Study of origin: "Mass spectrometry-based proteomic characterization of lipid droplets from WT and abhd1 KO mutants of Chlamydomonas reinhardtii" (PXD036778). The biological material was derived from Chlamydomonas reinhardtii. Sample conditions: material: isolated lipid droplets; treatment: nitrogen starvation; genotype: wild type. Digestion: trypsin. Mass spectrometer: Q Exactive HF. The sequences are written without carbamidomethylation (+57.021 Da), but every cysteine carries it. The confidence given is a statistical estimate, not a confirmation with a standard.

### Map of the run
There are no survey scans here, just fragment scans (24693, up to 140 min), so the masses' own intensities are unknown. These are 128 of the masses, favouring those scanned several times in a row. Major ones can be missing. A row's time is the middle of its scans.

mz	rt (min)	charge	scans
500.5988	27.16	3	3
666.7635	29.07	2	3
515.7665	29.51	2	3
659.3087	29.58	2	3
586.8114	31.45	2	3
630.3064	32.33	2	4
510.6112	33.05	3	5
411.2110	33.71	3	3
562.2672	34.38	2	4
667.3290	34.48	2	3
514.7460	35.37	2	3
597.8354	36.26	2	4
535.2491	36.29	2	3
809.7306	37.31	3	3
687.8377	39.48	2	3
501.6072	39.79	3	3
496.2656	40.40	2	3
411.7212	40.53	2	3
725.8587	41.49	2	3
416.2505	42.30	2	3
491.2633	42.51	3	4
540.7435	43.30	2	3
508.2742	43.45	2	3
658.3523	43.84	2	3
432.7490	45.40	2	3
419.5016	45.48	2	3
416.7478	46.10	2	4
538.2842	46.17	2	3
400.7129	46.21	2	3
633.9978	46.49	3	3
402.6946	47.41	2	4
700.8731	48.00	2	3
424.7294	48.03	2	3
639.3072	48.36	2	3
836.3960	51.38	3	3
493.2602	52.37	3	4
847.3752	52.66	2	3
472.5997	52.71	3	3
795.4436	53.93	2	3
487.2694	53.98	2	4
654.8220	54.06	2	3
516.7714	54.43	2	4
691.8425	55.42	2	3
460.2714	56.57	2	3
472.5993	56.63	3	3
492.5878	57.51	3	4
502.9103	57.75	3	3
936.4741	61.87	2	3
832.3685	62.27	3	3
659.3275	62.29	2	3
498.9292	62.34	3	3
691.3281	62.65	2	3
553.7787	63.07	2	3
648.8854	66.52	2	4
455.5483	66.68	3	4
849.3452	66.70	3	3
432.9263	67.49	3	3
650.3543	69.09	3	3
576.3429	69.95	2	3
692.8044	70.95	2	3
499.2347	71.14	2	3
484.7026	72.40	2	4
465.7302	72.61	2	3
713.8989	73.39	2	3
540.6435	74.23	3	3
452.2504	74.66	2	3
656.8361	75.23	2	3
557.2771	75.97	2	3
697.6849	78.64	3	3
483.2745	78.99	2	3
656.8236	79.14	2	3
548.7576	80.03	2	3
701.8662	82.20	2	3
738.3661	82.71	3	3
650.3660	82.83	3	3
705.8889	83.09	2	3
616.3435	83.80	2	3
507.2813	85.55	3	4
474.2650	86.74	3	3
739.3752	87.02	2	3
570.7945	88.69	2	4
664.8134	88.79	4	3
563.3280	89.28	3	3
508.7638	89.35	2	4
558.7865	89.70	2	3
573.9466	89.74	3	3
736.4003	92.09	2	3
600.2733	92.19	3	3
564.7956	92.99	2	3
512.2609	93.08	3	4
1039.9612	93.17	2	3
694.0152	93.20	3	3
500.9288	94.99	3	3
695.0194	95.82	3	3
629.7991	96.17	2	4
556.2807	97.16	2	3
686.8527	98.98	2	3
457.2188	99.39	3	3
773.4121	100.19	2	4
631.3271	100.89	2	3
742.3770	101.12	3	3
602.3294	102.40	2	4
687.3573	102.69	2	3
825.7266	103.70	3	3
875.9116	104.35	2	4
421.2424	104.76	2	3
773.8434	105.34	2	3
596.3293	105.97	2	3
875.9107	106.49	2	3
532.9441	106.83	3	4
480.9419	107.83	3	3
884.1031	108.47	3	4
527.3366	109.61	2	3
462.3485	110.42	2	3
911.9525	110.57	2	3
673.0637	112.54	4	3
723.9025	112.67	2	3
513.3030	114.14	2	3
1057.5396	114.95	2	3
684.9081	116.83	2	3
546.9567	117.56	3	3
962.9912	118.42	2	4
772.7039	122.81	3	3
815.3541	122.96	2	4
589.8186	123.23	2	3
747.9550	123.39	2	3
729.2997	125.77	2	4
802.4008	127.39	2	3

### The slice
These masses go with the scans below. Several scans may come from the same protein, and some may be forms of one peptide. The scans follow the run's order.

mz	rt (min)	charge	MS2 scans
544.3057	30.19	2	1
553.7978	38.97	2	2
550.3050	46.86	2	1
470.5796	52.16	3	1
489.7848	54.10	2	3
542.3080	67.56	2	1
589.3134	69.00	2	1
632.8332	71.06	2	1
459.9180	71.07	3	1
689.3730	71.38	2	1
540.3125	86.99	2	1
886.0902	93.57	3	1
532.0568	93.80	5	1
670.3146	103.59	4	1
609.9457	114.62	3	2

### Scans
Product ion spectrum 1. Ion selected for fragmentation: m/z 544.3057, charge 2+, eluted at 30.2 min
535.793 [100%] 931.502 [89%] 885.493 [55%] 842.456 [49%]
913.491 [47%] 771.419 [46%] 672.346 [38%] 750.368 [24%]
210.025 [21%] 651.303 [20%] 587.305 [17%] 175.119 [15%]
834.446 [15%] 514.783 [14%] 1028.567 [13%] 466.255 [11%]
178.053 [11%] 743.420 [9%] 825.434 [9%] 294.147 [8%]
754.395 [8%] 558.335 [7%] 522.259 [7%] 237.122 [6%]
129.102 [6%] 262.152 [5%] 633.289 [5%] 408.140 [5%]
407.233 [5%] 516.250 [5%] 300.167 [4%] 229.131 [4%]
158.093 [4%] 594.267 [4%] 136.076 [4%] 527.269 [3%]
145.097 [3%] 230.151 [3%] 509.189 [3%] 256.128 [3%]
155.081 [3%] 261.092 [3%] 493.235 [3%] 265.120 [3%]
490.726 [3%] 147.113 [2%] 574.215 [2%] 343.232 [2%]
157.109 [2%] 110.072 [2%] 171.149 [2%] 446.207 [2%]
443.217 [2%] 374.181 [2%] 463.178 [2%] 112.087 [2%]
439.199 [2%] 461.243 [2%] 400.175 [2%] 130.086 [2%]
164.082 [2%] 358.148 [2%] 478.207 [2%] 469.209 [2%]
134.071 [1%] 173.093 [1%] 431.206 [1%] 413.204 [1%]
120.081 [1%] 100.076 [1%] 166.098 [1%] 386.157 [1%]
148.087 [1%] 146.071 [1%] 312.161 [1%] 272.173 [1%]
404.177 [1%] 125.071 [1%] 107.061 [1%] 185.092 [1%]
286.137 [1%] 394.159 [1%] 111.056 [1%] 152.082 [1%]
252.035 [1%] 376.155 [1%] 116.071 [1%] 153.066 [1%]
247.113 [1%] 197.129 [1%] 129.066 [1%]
Peaks accounted for:
m/z 112.087: Imm-R-NH3
m/z 157.109: y1-H2O
m/z 158.093: y1-NH3
m/z 175.119: y1
m/z 229.131: y2-NH3
m/z 261.092: internal-PM(+31.99)
m/z 300.167: y3-NH3
m/z 466.255: y9^2+
m/z 516.250: internal-PM(+31.99)LAA
m/z 535.793: p-NH3^2+
m/z 558.335: y6
m/z 672.346: b6
m/z 743.420: a7
m/z 754.395: b7-NH3
m/z 771.419: b7
m/z 825.434: b8-NH3
m/z 834.446: y8
m/z 842.456: b8
m/z 885.493: a9
m/z 913.491: b9
m/z 931.502: y9
Possible peptides:
* RPM(+31.99)LAAVAAR (fairly confident)
Protein: Betaine lipid synthase (BTA1, Q6DN05)

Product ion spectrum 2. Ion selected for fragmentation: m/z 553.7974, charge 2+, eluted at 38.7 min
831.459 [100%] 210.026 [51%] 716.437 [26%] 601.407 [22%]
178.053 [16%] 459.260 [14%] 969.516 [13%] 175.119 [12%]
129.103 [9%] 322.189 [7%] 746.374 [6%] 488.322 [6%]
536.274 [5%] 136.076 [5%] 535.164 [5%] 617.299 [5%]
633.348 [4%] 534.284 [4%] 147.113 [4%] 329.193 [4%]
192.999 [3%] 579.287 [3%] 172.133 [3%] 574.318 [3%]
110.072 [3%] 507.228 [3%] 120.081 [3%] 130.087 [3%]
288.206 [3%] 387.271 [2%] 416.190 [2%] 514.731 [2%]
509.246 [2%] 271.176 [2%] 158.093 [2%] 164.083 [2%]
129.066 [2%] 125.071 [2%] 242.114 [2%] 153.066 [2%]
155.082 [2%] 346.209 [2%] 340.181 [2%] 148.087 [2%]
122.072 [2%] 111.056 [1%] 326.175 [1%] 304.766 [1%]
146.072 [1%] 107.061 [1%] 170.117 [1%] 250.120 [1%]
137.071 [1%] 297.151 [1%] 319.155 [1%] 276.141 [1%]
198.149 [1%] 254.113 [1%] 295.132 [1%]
Peaks accounted for:
m/z 158.093: y1-NH3
m/z 175.119: y1
m/z 271.176: y2-NH3
m/z 276.141: b2
m/z 288.206: y2
m/z 387.271: y3
m/z 488.322: y4
m/z 601.407: y5
m/z 716.437: y6
m/z 831.459: y7
Possible peptides:
* M(+15.99)KDDLTVLR (confident)
Protein: Betaine lipid synthase (BTA1, Q6DN05)

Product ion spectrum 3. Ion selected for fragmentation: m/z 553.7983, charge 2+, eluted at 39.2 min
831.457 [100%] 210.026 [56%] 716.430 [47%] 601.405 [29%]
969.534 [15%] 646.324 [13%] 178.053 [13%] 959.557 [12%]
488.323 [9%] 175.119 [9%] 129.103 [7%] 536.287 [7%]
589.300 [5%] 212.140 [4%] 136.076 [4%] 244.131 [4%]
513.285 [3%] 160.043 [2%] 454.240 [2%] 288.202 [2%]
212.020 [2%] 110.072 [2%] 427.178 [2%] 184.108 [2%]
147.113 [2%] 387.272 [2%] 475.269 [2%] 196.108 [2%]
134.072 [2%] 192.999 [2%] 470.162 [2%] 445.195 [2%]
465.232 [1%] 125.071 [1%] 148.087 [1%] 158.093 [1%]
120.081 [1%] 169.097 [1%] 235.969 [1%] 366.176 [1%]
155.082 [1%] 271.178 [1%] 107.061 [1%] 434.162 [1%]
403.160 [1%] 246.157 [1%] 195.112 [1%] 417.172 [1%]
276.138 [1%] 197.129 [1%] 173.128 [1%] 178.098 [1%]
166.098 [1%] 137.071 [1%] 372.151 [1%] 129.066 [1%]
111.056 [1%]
The same precursor as scan 2. The peaks in common include that scan's b2, y1, y2, y3, y4, y5, y6 and y7.
Peaks accounted for:
m/z 158.093: y1-NH3
m/z 175.119: y1
m/z 212.140: b2-CH4SO
m/z 244.131: internal-KD
m/z 271.178: y2-NH3
m/z 276.138: b2
m/z 288.202: y2
m/z 387.272: y3
m/z 445.195: internal-DDLT
m/z 488.323: y4
m/z 601.405: y5
m/z 716.430: y6
m/z 831.457: y7
m/z 959.557: y8
Possible peptides:
* M(+15.99)KDDLTVLR (confident)
Protein: Betaine lipid synthase (BTA1, Q6DN05)

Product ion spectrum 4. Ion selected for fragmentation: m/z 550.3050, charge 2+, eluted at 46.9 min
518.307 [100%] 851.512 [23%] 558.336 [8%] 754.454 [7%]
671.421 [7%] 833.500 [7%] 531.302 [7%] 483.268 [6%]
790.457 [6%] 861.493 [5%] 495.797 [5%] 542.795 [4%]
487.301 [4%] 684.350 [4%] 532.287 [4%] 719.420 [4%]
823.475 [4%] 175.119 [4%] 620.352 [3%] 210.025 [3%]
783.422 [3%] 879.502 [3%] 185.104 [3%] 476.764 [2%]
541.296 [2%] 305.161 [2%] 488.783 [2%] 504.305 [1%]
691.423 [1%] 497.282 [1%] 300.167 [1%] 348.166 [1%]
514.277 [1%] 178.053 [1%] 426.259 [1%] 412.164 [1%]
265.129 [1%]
Compared with scan 1, the neutral mass is about 12.00 Da heavier. The peaks in common include that scan's y1 and y6. Shifted by that mass: that scan's b6 to 684.350, b7 to 783.422.
Peaks accounted for:
m/z 175.119: y1
m/z 185.104: b1
m/z 265.129: b2-NH3
m/z 300.167: y3-NH3
m/z 412.164: b3-NH3
m/z 487.301: y5
m/z 518.307: p-CH4SO^2+
m/z 541.296: p-H2O^2+
m/z 558.336: y6
m/z 620.352: b6-CH4SO
m/z 671.421: y7
m/z 684.350: b6
m/z 719.420: b7-CH4SO
m/z 754.454: y8-CH4SO
m/z 783.422: b7
m/z 790.457: b8-CH4SO
m/z 851.512: y9-CH4SO
m/z 861.493: b9-CH4SO
Possible peptides:
* (+27.99)-RPM(+15.99)LAAVAAR (fairly confident)
Protein: Betaine lipid synthase (BTA1, Q6DN05)

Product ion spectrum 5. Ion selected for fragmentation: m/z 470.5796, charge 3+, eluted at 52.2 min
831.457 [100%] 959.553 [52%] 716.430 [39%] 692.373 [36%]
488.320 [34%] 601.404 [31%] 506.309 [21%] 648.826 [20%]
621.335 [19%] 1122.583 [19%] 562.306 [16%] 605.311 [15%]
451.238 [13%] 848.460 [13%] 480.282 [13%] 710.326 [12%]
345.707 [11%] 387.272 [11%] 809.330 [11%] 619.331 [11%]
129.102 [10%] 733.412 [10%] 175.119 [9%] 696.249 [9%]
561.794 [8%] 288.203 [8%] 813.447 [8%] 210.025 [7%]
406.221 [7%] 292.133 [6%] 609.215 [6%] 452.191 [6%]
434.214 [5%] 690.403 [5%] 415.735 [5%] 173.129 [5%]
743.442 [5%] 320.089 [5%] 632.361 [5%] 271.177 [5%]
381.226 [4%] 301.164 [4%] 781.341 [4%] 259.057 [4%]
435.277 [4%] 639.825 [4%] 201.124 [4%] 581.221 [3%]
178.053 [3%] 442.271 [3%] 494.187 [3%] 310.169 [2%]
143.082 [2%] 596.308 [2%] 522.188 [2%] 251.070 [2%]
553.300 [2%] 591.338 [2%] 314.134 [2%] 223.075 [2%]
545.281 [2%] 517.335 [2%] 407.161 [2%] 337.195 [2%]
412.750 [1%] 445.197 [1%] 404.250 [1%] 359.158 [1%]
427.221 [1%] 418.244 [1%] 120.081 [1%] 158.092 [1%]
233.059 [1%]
Compared with scan 3, this peptide measures about 303.13 Da heavier. Recurring here: that scan's y1, y2, y3, y4, y5, y6, y7 and y8.
Peaks accounted for:
m/z 158.092: y1-NH3
m/z 173.129: a2
m/z 175.119: y1
m/z 201.124: b2
m/z 223.075: internal-SM(+31.99)-CO
m/z 233.059: internal-SM(+31.99)-H2O
m/z 251.070: internal-SM(+31.99)
m/z 271.177: y2-NH3
m/z 288.203: y2
m/z 292.133: internal-M(+31.99)K
m/z 359.158: internal-KDD
m/z 387.272: y3
m/z 407.161: internal-M(+31.99)KD
m/z 445.197: internal-DDLT
m/z 480.282: y8^2+
m/z 488.320: y4
m/z 522.188: internal-M(+31.99)KDD
m/z 561.794: y9^2+
m/z 596.308: y10-H2O^2+
m/z 601.404: y5
m/z 605.311: y10^2+
m/z 639.825: y11-H2O^2+
m/z 648.826: y11^2+
m/z 716.430: y6
m/z 781.341: a7
m/z 809.330: b7
m/z 813.447: y7-H2O
m/z 831.457: y7
m/z 959.553: y8
m/z 1122.583: y9
Possible peptides:
* LSSM(+31.99)KDDLTVLR (fairly confident)
Protein: Betaine lipid synthase (BTA1, Q6DN05)

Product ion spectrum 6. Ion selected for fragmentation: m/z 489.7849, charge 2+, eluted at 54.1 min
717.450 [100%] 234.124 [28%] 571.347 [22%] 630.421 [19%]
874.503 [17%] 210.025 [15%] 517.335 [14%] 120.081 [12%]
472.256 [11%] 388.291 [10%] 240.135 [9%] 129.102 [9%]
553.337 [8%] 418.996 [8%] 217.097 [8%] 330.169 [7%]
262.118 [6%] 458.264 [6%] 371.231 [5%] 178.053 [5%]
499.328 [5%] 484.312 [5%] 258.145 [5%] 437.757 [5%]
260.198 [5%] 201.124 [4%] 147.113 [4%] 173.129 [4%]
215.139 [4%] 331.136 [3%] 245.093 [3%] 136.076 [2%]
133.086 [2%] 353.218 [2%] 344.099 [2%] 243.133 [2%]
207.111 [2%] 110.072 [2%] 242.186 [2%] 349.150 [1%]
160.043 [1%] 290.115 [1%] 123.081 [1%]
Peaks accounted for:
m/z 120.081: Imm-F
m/z 129.102: y1-H2O
m/z 147.113: y1
m/z 173.129: internal-SL-CO
m/z 201.124: internal-SL
m/z 215.139: internal-LE-CO
m/z 234.124: a2
m/z 240.135: internal-EK-H2O
m/z 242.186: y2-H2O
m/z 243.133: internal-LE
m/z 245.093: b2-NH3
m/z 258.145: internal-EK
m/z 260.198: y2
m/z 262.118: b2
m/z 330.169: internal-SLE
m/z 349.150: b3
m/z 353.218: internal-LEK-H2O
m/z 371.231: internal-LEK
m/z 388.291: y3
m/z 458.264: internal-SLEK
m/z 484.312: internal-LEKL
m/z 499.328: y4-H2O
m/z 517.335: y4
m/z 630.421: y5
m/z 717.450: y6
Possible peptides:
* NFSLEKLK (confident)
Protein: Betaine lipid synthase (BTA1, Q6DN05)

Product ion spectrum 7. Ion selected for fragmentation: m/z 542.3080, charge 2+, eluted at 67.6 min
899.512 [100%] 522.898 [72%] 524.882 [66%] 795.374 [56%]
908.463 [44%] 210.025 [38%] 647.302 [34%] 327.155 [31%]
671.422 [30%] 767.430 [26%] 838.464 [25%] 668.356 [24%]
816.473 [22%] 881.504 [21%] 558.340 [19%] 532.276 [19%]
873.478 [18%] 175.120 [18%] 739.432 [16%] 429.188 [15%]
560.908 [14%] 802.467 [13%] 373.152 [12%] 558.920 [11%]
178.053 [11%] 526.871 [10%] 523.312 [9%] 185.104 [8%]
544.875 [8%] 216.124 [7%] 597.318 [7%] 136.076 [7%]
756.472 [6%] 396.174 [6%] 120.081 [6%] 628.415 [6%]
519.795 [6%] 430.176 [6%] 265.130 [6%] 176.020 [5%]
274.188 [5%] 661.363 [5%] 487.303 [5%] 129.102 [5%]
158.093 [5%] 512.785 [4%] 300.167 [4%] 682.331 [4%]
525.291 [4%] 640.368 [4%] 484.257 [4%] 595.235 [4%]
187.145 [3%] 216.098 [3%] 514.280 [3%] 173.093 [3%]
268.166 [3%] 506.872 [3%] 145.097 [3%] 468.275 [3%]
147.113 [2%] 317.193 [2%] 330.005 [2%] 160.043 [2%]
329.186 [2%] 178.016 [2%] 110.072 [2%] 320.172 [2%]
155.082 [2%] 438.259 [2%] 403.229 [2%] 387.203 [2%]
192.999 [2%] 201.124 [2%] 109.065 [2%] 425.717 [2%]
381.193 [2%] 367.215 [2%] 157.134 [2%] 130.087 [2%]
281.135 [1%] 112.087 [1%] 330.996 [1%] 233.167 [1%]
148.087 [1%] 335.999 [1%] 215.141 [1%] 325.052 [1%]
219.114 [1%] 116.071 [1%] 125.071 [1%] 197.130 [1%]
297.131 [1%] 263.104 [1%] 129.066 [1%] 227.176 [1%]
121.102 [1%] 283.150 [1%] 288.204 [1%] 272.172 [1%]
Compared with scan 4, this peptide measures about 15.99 Da lighter. Shared peaks include scan 4's b1, y1, y5, y6 and y7. Moved by the same mass: that scan's b6 to 668.356, b7 to 767.430.
Peaks accounted for:
m/z 112.087: Imm-R-NH3
m/z 158.093: y1-NH3
m/z 175.120: y1
m/z 185.104: b1
m/z 265.130: b2-NH3
m/z 300.167: y3-NH3
m/z 317.193: y3
m/z 396.174: b3-NH3
m/z 484.257: internal-PMLAA
m/z 487.303: y5
m/z 558.340: y6
m/z 597.318: b5
m/z 668.356: b6
m/z 671.422: y7
m/z 739.432: a7
m/z 767.430: b7
m/z 802.467: y8
m/z 838.464: b8
m/z 899.512: y9
Possible peptides:
* (+27.99)-RPMLAAVAAR (fairly confident)
Protein: Betaine lipid synthase (BTA1, Q6DN05)

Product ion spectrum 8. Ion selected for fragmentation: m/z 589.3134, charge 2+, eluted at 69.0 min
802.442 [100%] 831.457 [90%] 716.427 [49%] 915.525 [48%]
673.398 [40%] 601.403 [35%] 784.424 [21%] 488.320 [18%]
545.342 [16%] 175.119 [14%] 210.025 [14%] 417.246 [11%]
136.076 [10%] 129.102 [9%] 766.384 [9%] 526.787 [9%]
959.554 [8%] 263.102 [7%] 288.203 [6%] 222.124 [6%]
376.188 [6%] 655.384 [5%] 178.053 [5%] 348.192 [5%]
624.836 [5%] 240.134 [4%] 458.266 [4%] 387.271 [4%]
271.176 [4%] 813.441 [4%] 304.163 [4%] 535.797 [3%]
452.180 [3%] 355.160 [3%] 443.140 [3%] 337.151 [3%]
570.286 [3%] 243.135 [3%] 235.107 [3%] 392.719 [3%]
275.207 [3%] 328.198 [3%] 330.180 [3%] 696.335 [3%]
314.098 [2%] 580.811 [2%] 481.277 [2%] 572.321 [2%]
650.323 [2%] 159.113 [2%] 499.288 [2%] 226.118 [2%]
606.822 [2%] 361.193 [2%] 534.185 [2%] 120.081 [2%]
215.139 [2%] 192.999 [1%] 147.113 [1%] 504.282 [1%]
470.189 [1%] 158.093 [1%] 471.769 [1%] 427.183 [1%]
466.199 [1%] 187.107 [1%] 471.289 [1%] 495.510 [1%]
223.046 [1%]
Relative to scan 3, this peptide measures about 71.03 Da heavier. The peaks in common include scan 3's y1, y2, y3, y4, y5, y6, y7 and y8.
Peaks accounted for:
m/z 158.093: y1-NH3
m/z 175.119: y1
m/z 271.176: y2-NH3
m/z 288.203: y2
m/z 337.151: b6-NH3^2+
m/z 387.271: y3
m/z 471.289: y4-NH3
m/z 471.769: y8-NH3^2+
m/z 488.320: y4
m/z 601.403: y5
m/z 716.427: y6
m/z 813.441: y7-H2O
m/z 831.457: y7
m/z 959.554: y8
Possible peptides:
* SMKDDLTVLR (confident)
Protein: Betaine lipid synthase (BTA1, Q6DN05)

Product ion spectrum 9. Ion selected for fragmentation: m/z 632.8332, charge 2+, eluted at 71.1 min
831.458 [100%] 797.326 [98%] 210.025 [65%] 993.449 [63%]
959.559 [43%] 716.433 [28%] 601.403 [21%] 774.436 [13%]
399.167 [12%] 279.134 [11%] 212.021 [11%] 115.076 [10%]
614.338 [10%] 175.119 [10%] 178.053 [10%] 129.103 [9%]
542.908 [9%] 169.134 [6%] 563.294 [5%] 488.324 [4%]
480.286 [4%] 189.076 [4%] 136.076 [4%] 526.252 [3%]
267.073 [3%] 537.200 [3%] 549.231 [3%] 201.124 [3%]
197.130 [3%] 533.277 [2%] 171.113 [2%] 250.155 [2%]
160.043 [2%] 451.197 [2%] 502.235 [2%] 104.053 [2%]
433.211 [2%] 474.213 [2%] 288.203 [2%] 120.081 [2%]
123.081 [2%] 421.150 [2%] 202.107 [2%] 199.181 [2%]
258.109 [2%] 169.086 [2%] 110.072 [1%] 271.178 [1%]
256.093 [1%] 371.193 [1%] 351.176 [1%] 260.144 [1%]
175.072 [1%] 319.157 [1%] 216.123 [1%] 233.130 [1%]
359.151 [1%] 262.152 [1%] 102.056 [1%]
Compared with scan 8, the neutral mass is about 87.04 Da heavier. Recurring here: that scan's y1, y2, y4, y5, y6, y7 and y8.
Peaks accounted for:
m/z 104.053: Imm-M
m/z 175.072: b2
m/z 175.119: y1
m/z 271.178: y2-NH3
m/z 288.203: y2
m/z 480.286: y8^2+
m/z 488.324: y4
m/z 549.231: b5
m/z 601.403: y5
m/z 716.433: y6
m/z 831.458: y7
m/z 959.559: y8
Possible peptides:
* SSMKDDLTVLR (confident)
Protein: Betaine lipid synthase (BTA1, Q6DN05)

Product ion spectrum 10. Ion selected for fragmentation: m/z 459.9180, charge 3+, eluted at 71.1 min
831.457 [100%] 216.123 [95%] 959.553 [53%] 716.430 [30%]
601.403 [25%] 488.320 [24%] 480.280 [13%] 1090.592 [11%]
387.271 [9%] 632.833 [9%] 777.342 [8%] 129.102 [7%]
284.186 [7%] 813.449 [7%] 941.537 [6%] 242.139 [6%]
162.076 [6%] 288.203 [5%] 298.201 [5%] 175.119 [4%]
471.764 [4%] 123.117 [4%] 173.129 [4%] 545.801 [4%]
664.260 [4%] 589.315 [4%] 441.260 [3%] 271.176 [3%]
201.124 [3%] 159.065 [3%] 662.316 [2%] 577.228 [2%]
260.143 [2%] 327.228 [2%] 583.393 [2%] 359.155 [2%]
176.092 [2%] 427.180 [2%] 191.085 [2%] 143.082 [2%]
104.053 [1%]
Compared with scan 5, the neutral mass is about 31.98 Da lighter. Recurring here: that scan's y2, y3, y4, y5, y6, y7, y8 and y8^2+. Shifted by that mass, divided by the ion's charge: that scan's b7 to 777.342, y9 to 1090.592, y9^2+ to 545.801, y10^2+ to 589.315, y11^2+ to 632.833.
Peaks accounted for:
m/z 104.053: Imm-M
m/z 173.129: a2
m/z 175.119: y1
m/z 201.124: b2
m/z 260.143: internal-MK
m/z 271.176: y2-NH3
m/z 288.203: y2
m/z 359.155: internal-KDD
m/z 387.271: y3
m/z 471.764: y8-NH3^2+
m/z 480.280: y8^2+
m/z 488.320: y4
m/z 545.801: y9^2+
m/z 583.393: y5-H2O
m/z 589.315: y10^2+
m/z 601.403: y5
m/z 632.833: y11^2+
m/z 662.316: b6
m/z 716.430: y6
m/z 777.342: b7
m/z 813.449: y7-H2O
m/z 831.457: y7
m/z 941.537: y8-H2O
m/z 959.553: y8
m/z 1090.592: y9
Possible peptides:
* LSSMKDDLTVLR (confident)
Protein: Betaine lipid synthase (BTA1, Q6DN05)

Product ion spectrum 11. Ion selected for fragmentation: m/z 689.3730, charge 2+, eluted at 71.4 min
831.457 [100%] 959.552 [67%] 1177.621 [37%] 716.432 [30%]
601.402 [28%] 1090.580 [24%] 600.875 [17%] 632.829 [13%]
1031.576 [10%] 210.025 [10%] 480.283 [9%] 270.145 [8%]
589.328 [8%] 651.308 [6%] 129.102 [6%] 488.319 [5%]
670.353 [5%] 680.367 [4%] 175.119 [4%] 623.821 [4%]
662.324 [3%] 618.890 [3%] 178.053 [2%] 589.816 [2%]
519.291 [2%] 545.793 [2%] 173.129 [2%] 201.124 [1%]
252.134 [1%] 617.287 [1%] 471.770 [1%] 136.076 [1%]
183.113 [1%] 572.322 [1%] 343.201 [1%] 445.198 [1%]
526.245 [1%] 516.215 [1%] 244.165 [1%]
The same neutral mass as scan 10, in a different charge state and at about the same time. Recurring here: scan 10's y5, y6, y7, y8, y8^2+, y9, y9^2+ and y11^2+.
Peaks accounted for:
m/z 173.129: a2
m/z 175.119: y1
m/z 183.113: b2-H2O
m/z 201.124: b2
m/z 270.145: b3-H2O
m/z 471.770: y8-NH3^2+
m/z 480.283: y8^2+
m/z 488.319: y4
m/z 545.793: y9^2+
m/z 601.402: y5
m/z 623.821: y11-H2O^2+
m/z 632.829: y11^2+
m/z 662.324: b6
m/z 680.367: p-H2O^2+
m/z 716.432: y6
m/z 831.457: y7
m/z 959.552: y8
m/z 1090.580: y9
m/z 1177.621: y10
Possible peptides:
* LSSMKDDLTVLR (confident)
Protein: Betaine lipid synthase (BTA1, Q6DN05)

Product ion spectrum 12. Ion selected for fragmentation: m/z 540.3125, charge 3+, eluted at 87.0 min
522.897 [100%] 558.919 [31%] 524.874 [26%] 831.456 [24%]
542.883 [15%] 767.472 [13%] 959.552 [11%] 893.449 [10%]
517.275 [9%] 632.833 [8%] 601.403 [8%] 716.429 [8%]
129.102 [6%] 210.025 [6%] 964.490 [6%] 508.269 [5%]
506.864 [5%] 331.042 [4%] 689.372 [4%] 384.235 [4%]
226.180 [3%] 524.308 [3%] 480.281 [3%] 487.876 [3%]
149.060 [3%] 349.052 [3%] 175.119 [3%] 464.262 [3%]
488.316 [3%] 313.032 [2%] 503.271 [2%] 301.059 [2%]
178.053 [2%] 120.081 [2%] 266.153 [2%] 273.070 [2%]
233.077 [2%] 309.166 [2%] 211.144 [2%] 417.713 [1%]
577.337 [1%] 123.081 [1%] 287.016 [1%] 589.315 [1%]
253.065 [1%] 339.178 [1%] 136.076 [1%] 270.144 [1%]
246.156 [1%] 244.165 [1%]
Compared with scan 10, this peptide measures about 241.18 Da heavier. Shared peaks include that scan's y4, y5, y6, y7, y8, y8^2+, y10^2+ and y11^2+.
Peaks accounted for:
m/z 175.119: y1
m/z 480.281: y8^2+
m/z 488.316: y4
m/z 589.315: y10^2+
m/z 601.403: y5
m/z 632.833: y11^2+
m/z 689.372: y12^2+
m/z 716.429: y6
m/z 831.456: y7
m/z 959.552: y8
Possible peptides:
* LKLSSMKDDLTVLR (confident)
Protein: Betaine lipid synthase (BTA1, Q6DN05)

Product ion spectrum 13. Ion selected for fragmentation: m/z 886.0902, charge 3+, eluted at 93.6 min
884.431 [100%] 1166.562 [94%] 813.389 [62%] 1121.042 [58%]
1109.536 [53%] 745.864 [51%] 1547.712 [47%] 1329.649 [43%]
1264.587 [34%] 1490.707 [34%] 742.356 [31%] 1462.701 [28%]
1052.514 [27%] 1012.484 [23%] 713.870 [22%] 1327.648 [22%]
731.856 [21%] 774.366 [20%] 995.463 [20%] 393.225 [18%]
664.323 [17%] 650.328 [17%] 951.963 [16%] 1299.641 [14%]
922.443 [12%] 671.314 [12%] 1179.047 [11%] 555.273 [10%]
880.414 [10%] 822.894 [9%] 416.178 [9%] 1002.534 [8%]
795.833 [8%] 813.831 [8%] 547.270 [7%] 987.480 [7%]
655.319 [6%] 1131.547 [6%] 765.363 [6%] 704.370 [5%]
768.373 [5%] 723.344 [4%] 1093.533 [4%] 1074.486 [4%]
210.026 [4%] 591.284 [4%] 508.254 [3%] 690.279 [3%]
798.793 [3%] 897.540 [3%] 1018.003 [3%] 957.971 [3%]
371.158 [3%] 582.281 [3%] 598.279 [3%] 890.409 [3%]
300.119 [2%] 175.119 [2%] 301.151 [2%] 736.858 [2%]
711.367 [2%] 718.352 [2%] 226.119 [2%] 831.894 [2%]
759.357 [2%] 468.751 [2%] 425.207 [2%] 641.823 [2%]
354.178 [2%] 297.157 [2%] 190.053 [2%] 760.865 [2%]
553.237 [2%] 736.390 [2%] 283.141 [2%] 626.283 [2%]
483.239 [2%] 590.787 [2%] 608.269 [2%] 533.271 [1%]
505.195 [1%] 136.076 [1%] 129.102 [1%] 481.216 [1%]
Peaks accounted for:
m/z 136.076: Imm-Y
m/z 175.119: y1
m/z 226.119: internal-PQ
m/z 283.141: b3-H2O
m/z 297.157: internal-PQA
m/z 301.151: b3
m/z 354.178: internal-GPQA
m/z 393.225: y3
m/z 416.178: b4
m/z 508.254: y4
m/z 547.270: b10^2+
m/z 553.237: b5
m/z 555.273: y10^2+
m/z 582.281: b11-NH3^2+
m/z 590.787: b11^2+
m/z 655.319: b12-H2O^2+
m/z 664.323: b12^2+
m/z 671.314: y5
m/z 736.858: b13-H2O^2+
m/z 742.356: y6
m/z 745.864: b13^2+
m/z 765.363: b14-H2O^2+
m/z 774.366: b14^2+
m/z 813.389: y7
m/z 822.894: b15^2+
m/z 880.414: p-NH3^3+
m/z 884.431: y8
m/z 922.443: b17^2+
m/z 957.971: b18^2+
m/z 995.463: y9-NH3
m/z 1012.484: y9
m/z 1052.514: y19^2+
m/z 1093.533: b10
m/z 1109.536: y10
m/z 1121.042: y20^2+
m/z 1166.562: y11
m/z 1264.587: y23^2+
m/z 1299.641: a12
m/z 1327.648: b12
m/z 1462.701: a13
m/z 1490.707: b13
m/z 1547.712: b14
Possible peptides:
* KGDDHAARLESFYGPQAAAYDAFR (confident)
Protein: Betaine lipid synthase (BTA1, Q6DN05)

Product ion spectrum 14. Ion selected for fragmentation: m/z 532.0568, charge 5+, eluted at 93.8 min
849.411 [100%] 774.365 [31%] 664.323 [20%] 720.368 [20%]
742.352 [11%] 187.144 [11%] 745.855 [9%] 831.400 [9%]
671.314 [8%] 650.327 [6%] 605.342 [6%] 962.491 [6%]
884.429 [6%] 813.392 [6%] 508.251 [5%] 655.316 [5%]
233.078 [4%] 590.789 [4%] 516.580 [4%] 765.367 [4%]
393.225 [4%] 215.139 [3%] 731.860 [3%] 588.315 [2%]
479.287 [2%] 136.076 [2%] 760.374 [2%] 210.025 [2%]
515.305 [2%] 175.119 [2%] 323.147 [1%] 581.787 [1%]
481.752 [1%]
Same neutral mass as scan 13, at another charge and at about the same time. Shared peaks include that scan's b14^2+, y1, y3, y4, y5, y6, y7 and y8.
Peaks accounted for:
m/z 136.076: Imm-Y
m/z 175.119: y1
m/z 393.225: y3
m/z 508.251: y4
m/z 516.580: b14^3+
m/z 581.787: b11-H2O^2+
m/z 590.789: b11^2+
m/z 655.316: b12-H2O^2+
m/z 664.323: b12^2+
m/z 671.314: y5
m/z 742.352: y6
m/z 745.855: b13^2+
m/z 765.367: b14-H2O^2+
m/z 774.365: b14^2+
m/z 813.392: y7
m/z 884.429: y8
Possible peptides:
* KGDDHAARLESFYGPQAAAYDAFR (fairly confident)
Protein: Betaine lipid synthase (BTA1, Q6DN05)

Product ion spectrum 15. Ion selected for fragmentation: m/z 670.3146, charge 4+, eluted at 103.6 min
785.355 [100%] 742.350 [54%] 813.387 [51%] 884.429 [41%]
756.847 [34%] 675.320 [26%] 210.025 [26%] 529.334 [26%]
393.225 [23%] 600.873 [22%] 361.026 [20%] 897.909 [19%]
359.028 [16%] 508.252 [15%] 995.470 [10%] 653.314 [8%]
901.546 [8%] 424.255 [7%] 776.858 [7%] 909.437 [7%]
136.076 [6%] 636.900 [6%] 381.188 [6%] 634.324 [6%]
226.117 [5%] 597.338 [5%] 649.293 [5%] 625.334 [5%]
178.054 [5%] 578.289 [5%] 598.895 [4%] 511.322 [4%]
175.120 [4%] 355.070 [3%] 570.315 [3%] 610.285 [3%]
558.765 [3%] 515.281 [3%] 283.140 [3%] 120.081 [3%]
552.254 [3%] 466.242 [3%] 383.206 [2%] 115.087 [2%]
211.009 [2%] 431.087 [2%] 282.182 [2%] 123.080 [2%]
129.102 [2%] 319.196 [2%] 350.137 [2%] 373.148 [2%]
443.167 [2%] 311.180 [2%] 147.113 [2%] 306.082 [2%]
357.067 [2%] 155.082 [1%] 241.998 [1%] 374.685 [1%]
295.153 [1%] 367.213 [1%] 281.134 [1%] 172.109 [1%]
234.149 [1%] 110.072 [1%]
Peaks accounted for:
m/z 110.072: Imm-H
m/z 120.081: Imm-F
m/z 136.076: Imm-Y
m/z 155.082: internal-GP
m/z 175.120: y1
m/z 226.117: internal-PQ
m/z 283.140: internal-GPQ
m/z 350.137: internal-AYD
m/z 393.225: y3
m/z 508.252: y4
m/z 653.314: y5-H2O
m/z 675.320: b12^2+
m/z 742.350: y6
m/z 756.847: b13^2+
m/z 785.355: b14^2+
m/z 813.387: y7
m/z 884.429: y8
m/z 897.909: b16^2+
m/z 995.470: y9-NH3
Possible peptides:
* KGDDHAARLESFYGPQAAAYDAFR with a sodium ion in place of a proton (+21.982 Da) (unlocalised) (tentative)
Protein: Betaine lipid synthase (BTA1, Q6DN05), if the peptide is right

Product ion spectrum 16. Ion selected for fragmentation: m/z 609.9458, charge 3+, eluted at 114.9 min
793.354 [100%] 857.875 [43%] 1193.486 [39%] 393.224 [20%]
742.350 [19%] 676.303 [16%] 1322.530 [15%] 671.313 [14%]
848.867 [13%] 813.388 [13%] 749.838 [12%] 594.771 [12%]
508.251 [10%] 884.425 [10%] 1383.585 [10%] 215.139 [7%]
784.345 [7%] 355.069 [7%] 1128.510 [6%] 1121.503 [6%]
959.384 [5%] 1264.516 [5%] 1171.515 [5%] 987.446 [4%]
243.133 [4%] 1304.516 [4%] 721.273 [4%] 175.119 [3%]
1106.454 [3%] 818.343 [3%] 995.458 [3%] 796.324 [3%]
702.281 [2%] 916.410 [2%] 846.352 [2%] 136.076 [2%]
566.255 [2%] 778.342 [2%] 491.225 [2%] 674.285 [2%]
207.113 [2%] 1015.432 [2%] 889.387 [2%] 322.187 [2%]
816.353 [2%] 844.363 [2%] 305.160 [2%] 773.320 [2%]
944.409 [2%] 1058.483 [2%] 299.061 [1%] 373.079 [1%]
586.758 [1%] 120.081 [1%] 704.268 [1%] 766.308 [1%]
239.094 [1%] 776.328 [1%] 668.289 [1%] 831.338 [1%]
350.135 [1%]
Peaks accounted for: nothing assigned
Possible peptides: no reliable match

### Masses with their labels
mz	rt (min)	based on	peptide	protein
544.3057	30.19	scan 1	RPM(+31.99)LAAVAAR	BTA1
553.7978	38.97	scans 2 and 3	M(+15.99)KDDLTVLR	BTA1
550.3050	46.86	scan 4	(+27.99)-RPM(+15.99)LAAVAAR	BTA1
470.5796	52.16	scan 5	LSSM(+31.99)KDDLTVLR	BTA1
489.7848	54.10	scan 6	NFSLEKLK	BTA1
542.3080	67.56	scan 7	(+27.99)-RPMLAAVAAR	BTA1
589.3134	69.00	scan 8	SMKDDLTVLR	BTA1
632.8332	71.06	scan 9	SSMKDDLTVLR	BTA1
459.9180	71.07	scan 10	LSSMKDDLTVLR	BTA1
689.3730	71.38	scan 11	LSSMKDDLTVLR	BTA1
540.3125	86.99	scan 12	LKLSSMKDDLTVLR	BTA1
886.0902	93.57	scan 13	KGDDHAARLESFYGPQAAAYDAFR	BTA1
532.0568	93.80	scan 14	KGDDHAARLESFYGPQAAAYDAFR	BTA1
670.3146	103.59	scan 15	KGDDHAARLESFYGPQAAAYDAFR with a sodium ion in place of a proton (+21.982 Da); the site is not settled (only a guess)	BTA1, if the peptide is right
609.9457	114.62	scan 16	no label	-

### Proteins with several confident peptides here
- Scans 1, 2, 3, 4, 5, 6, 7, 8, 9, 10, 11, 12, 13 and 14: 8 peptides of Betaine lipid synthase (BTA1, Q6DN05). These scans cover residues 16-35, 43-66 and 74-83 of its 666 residues. Scan 15 may belong here too.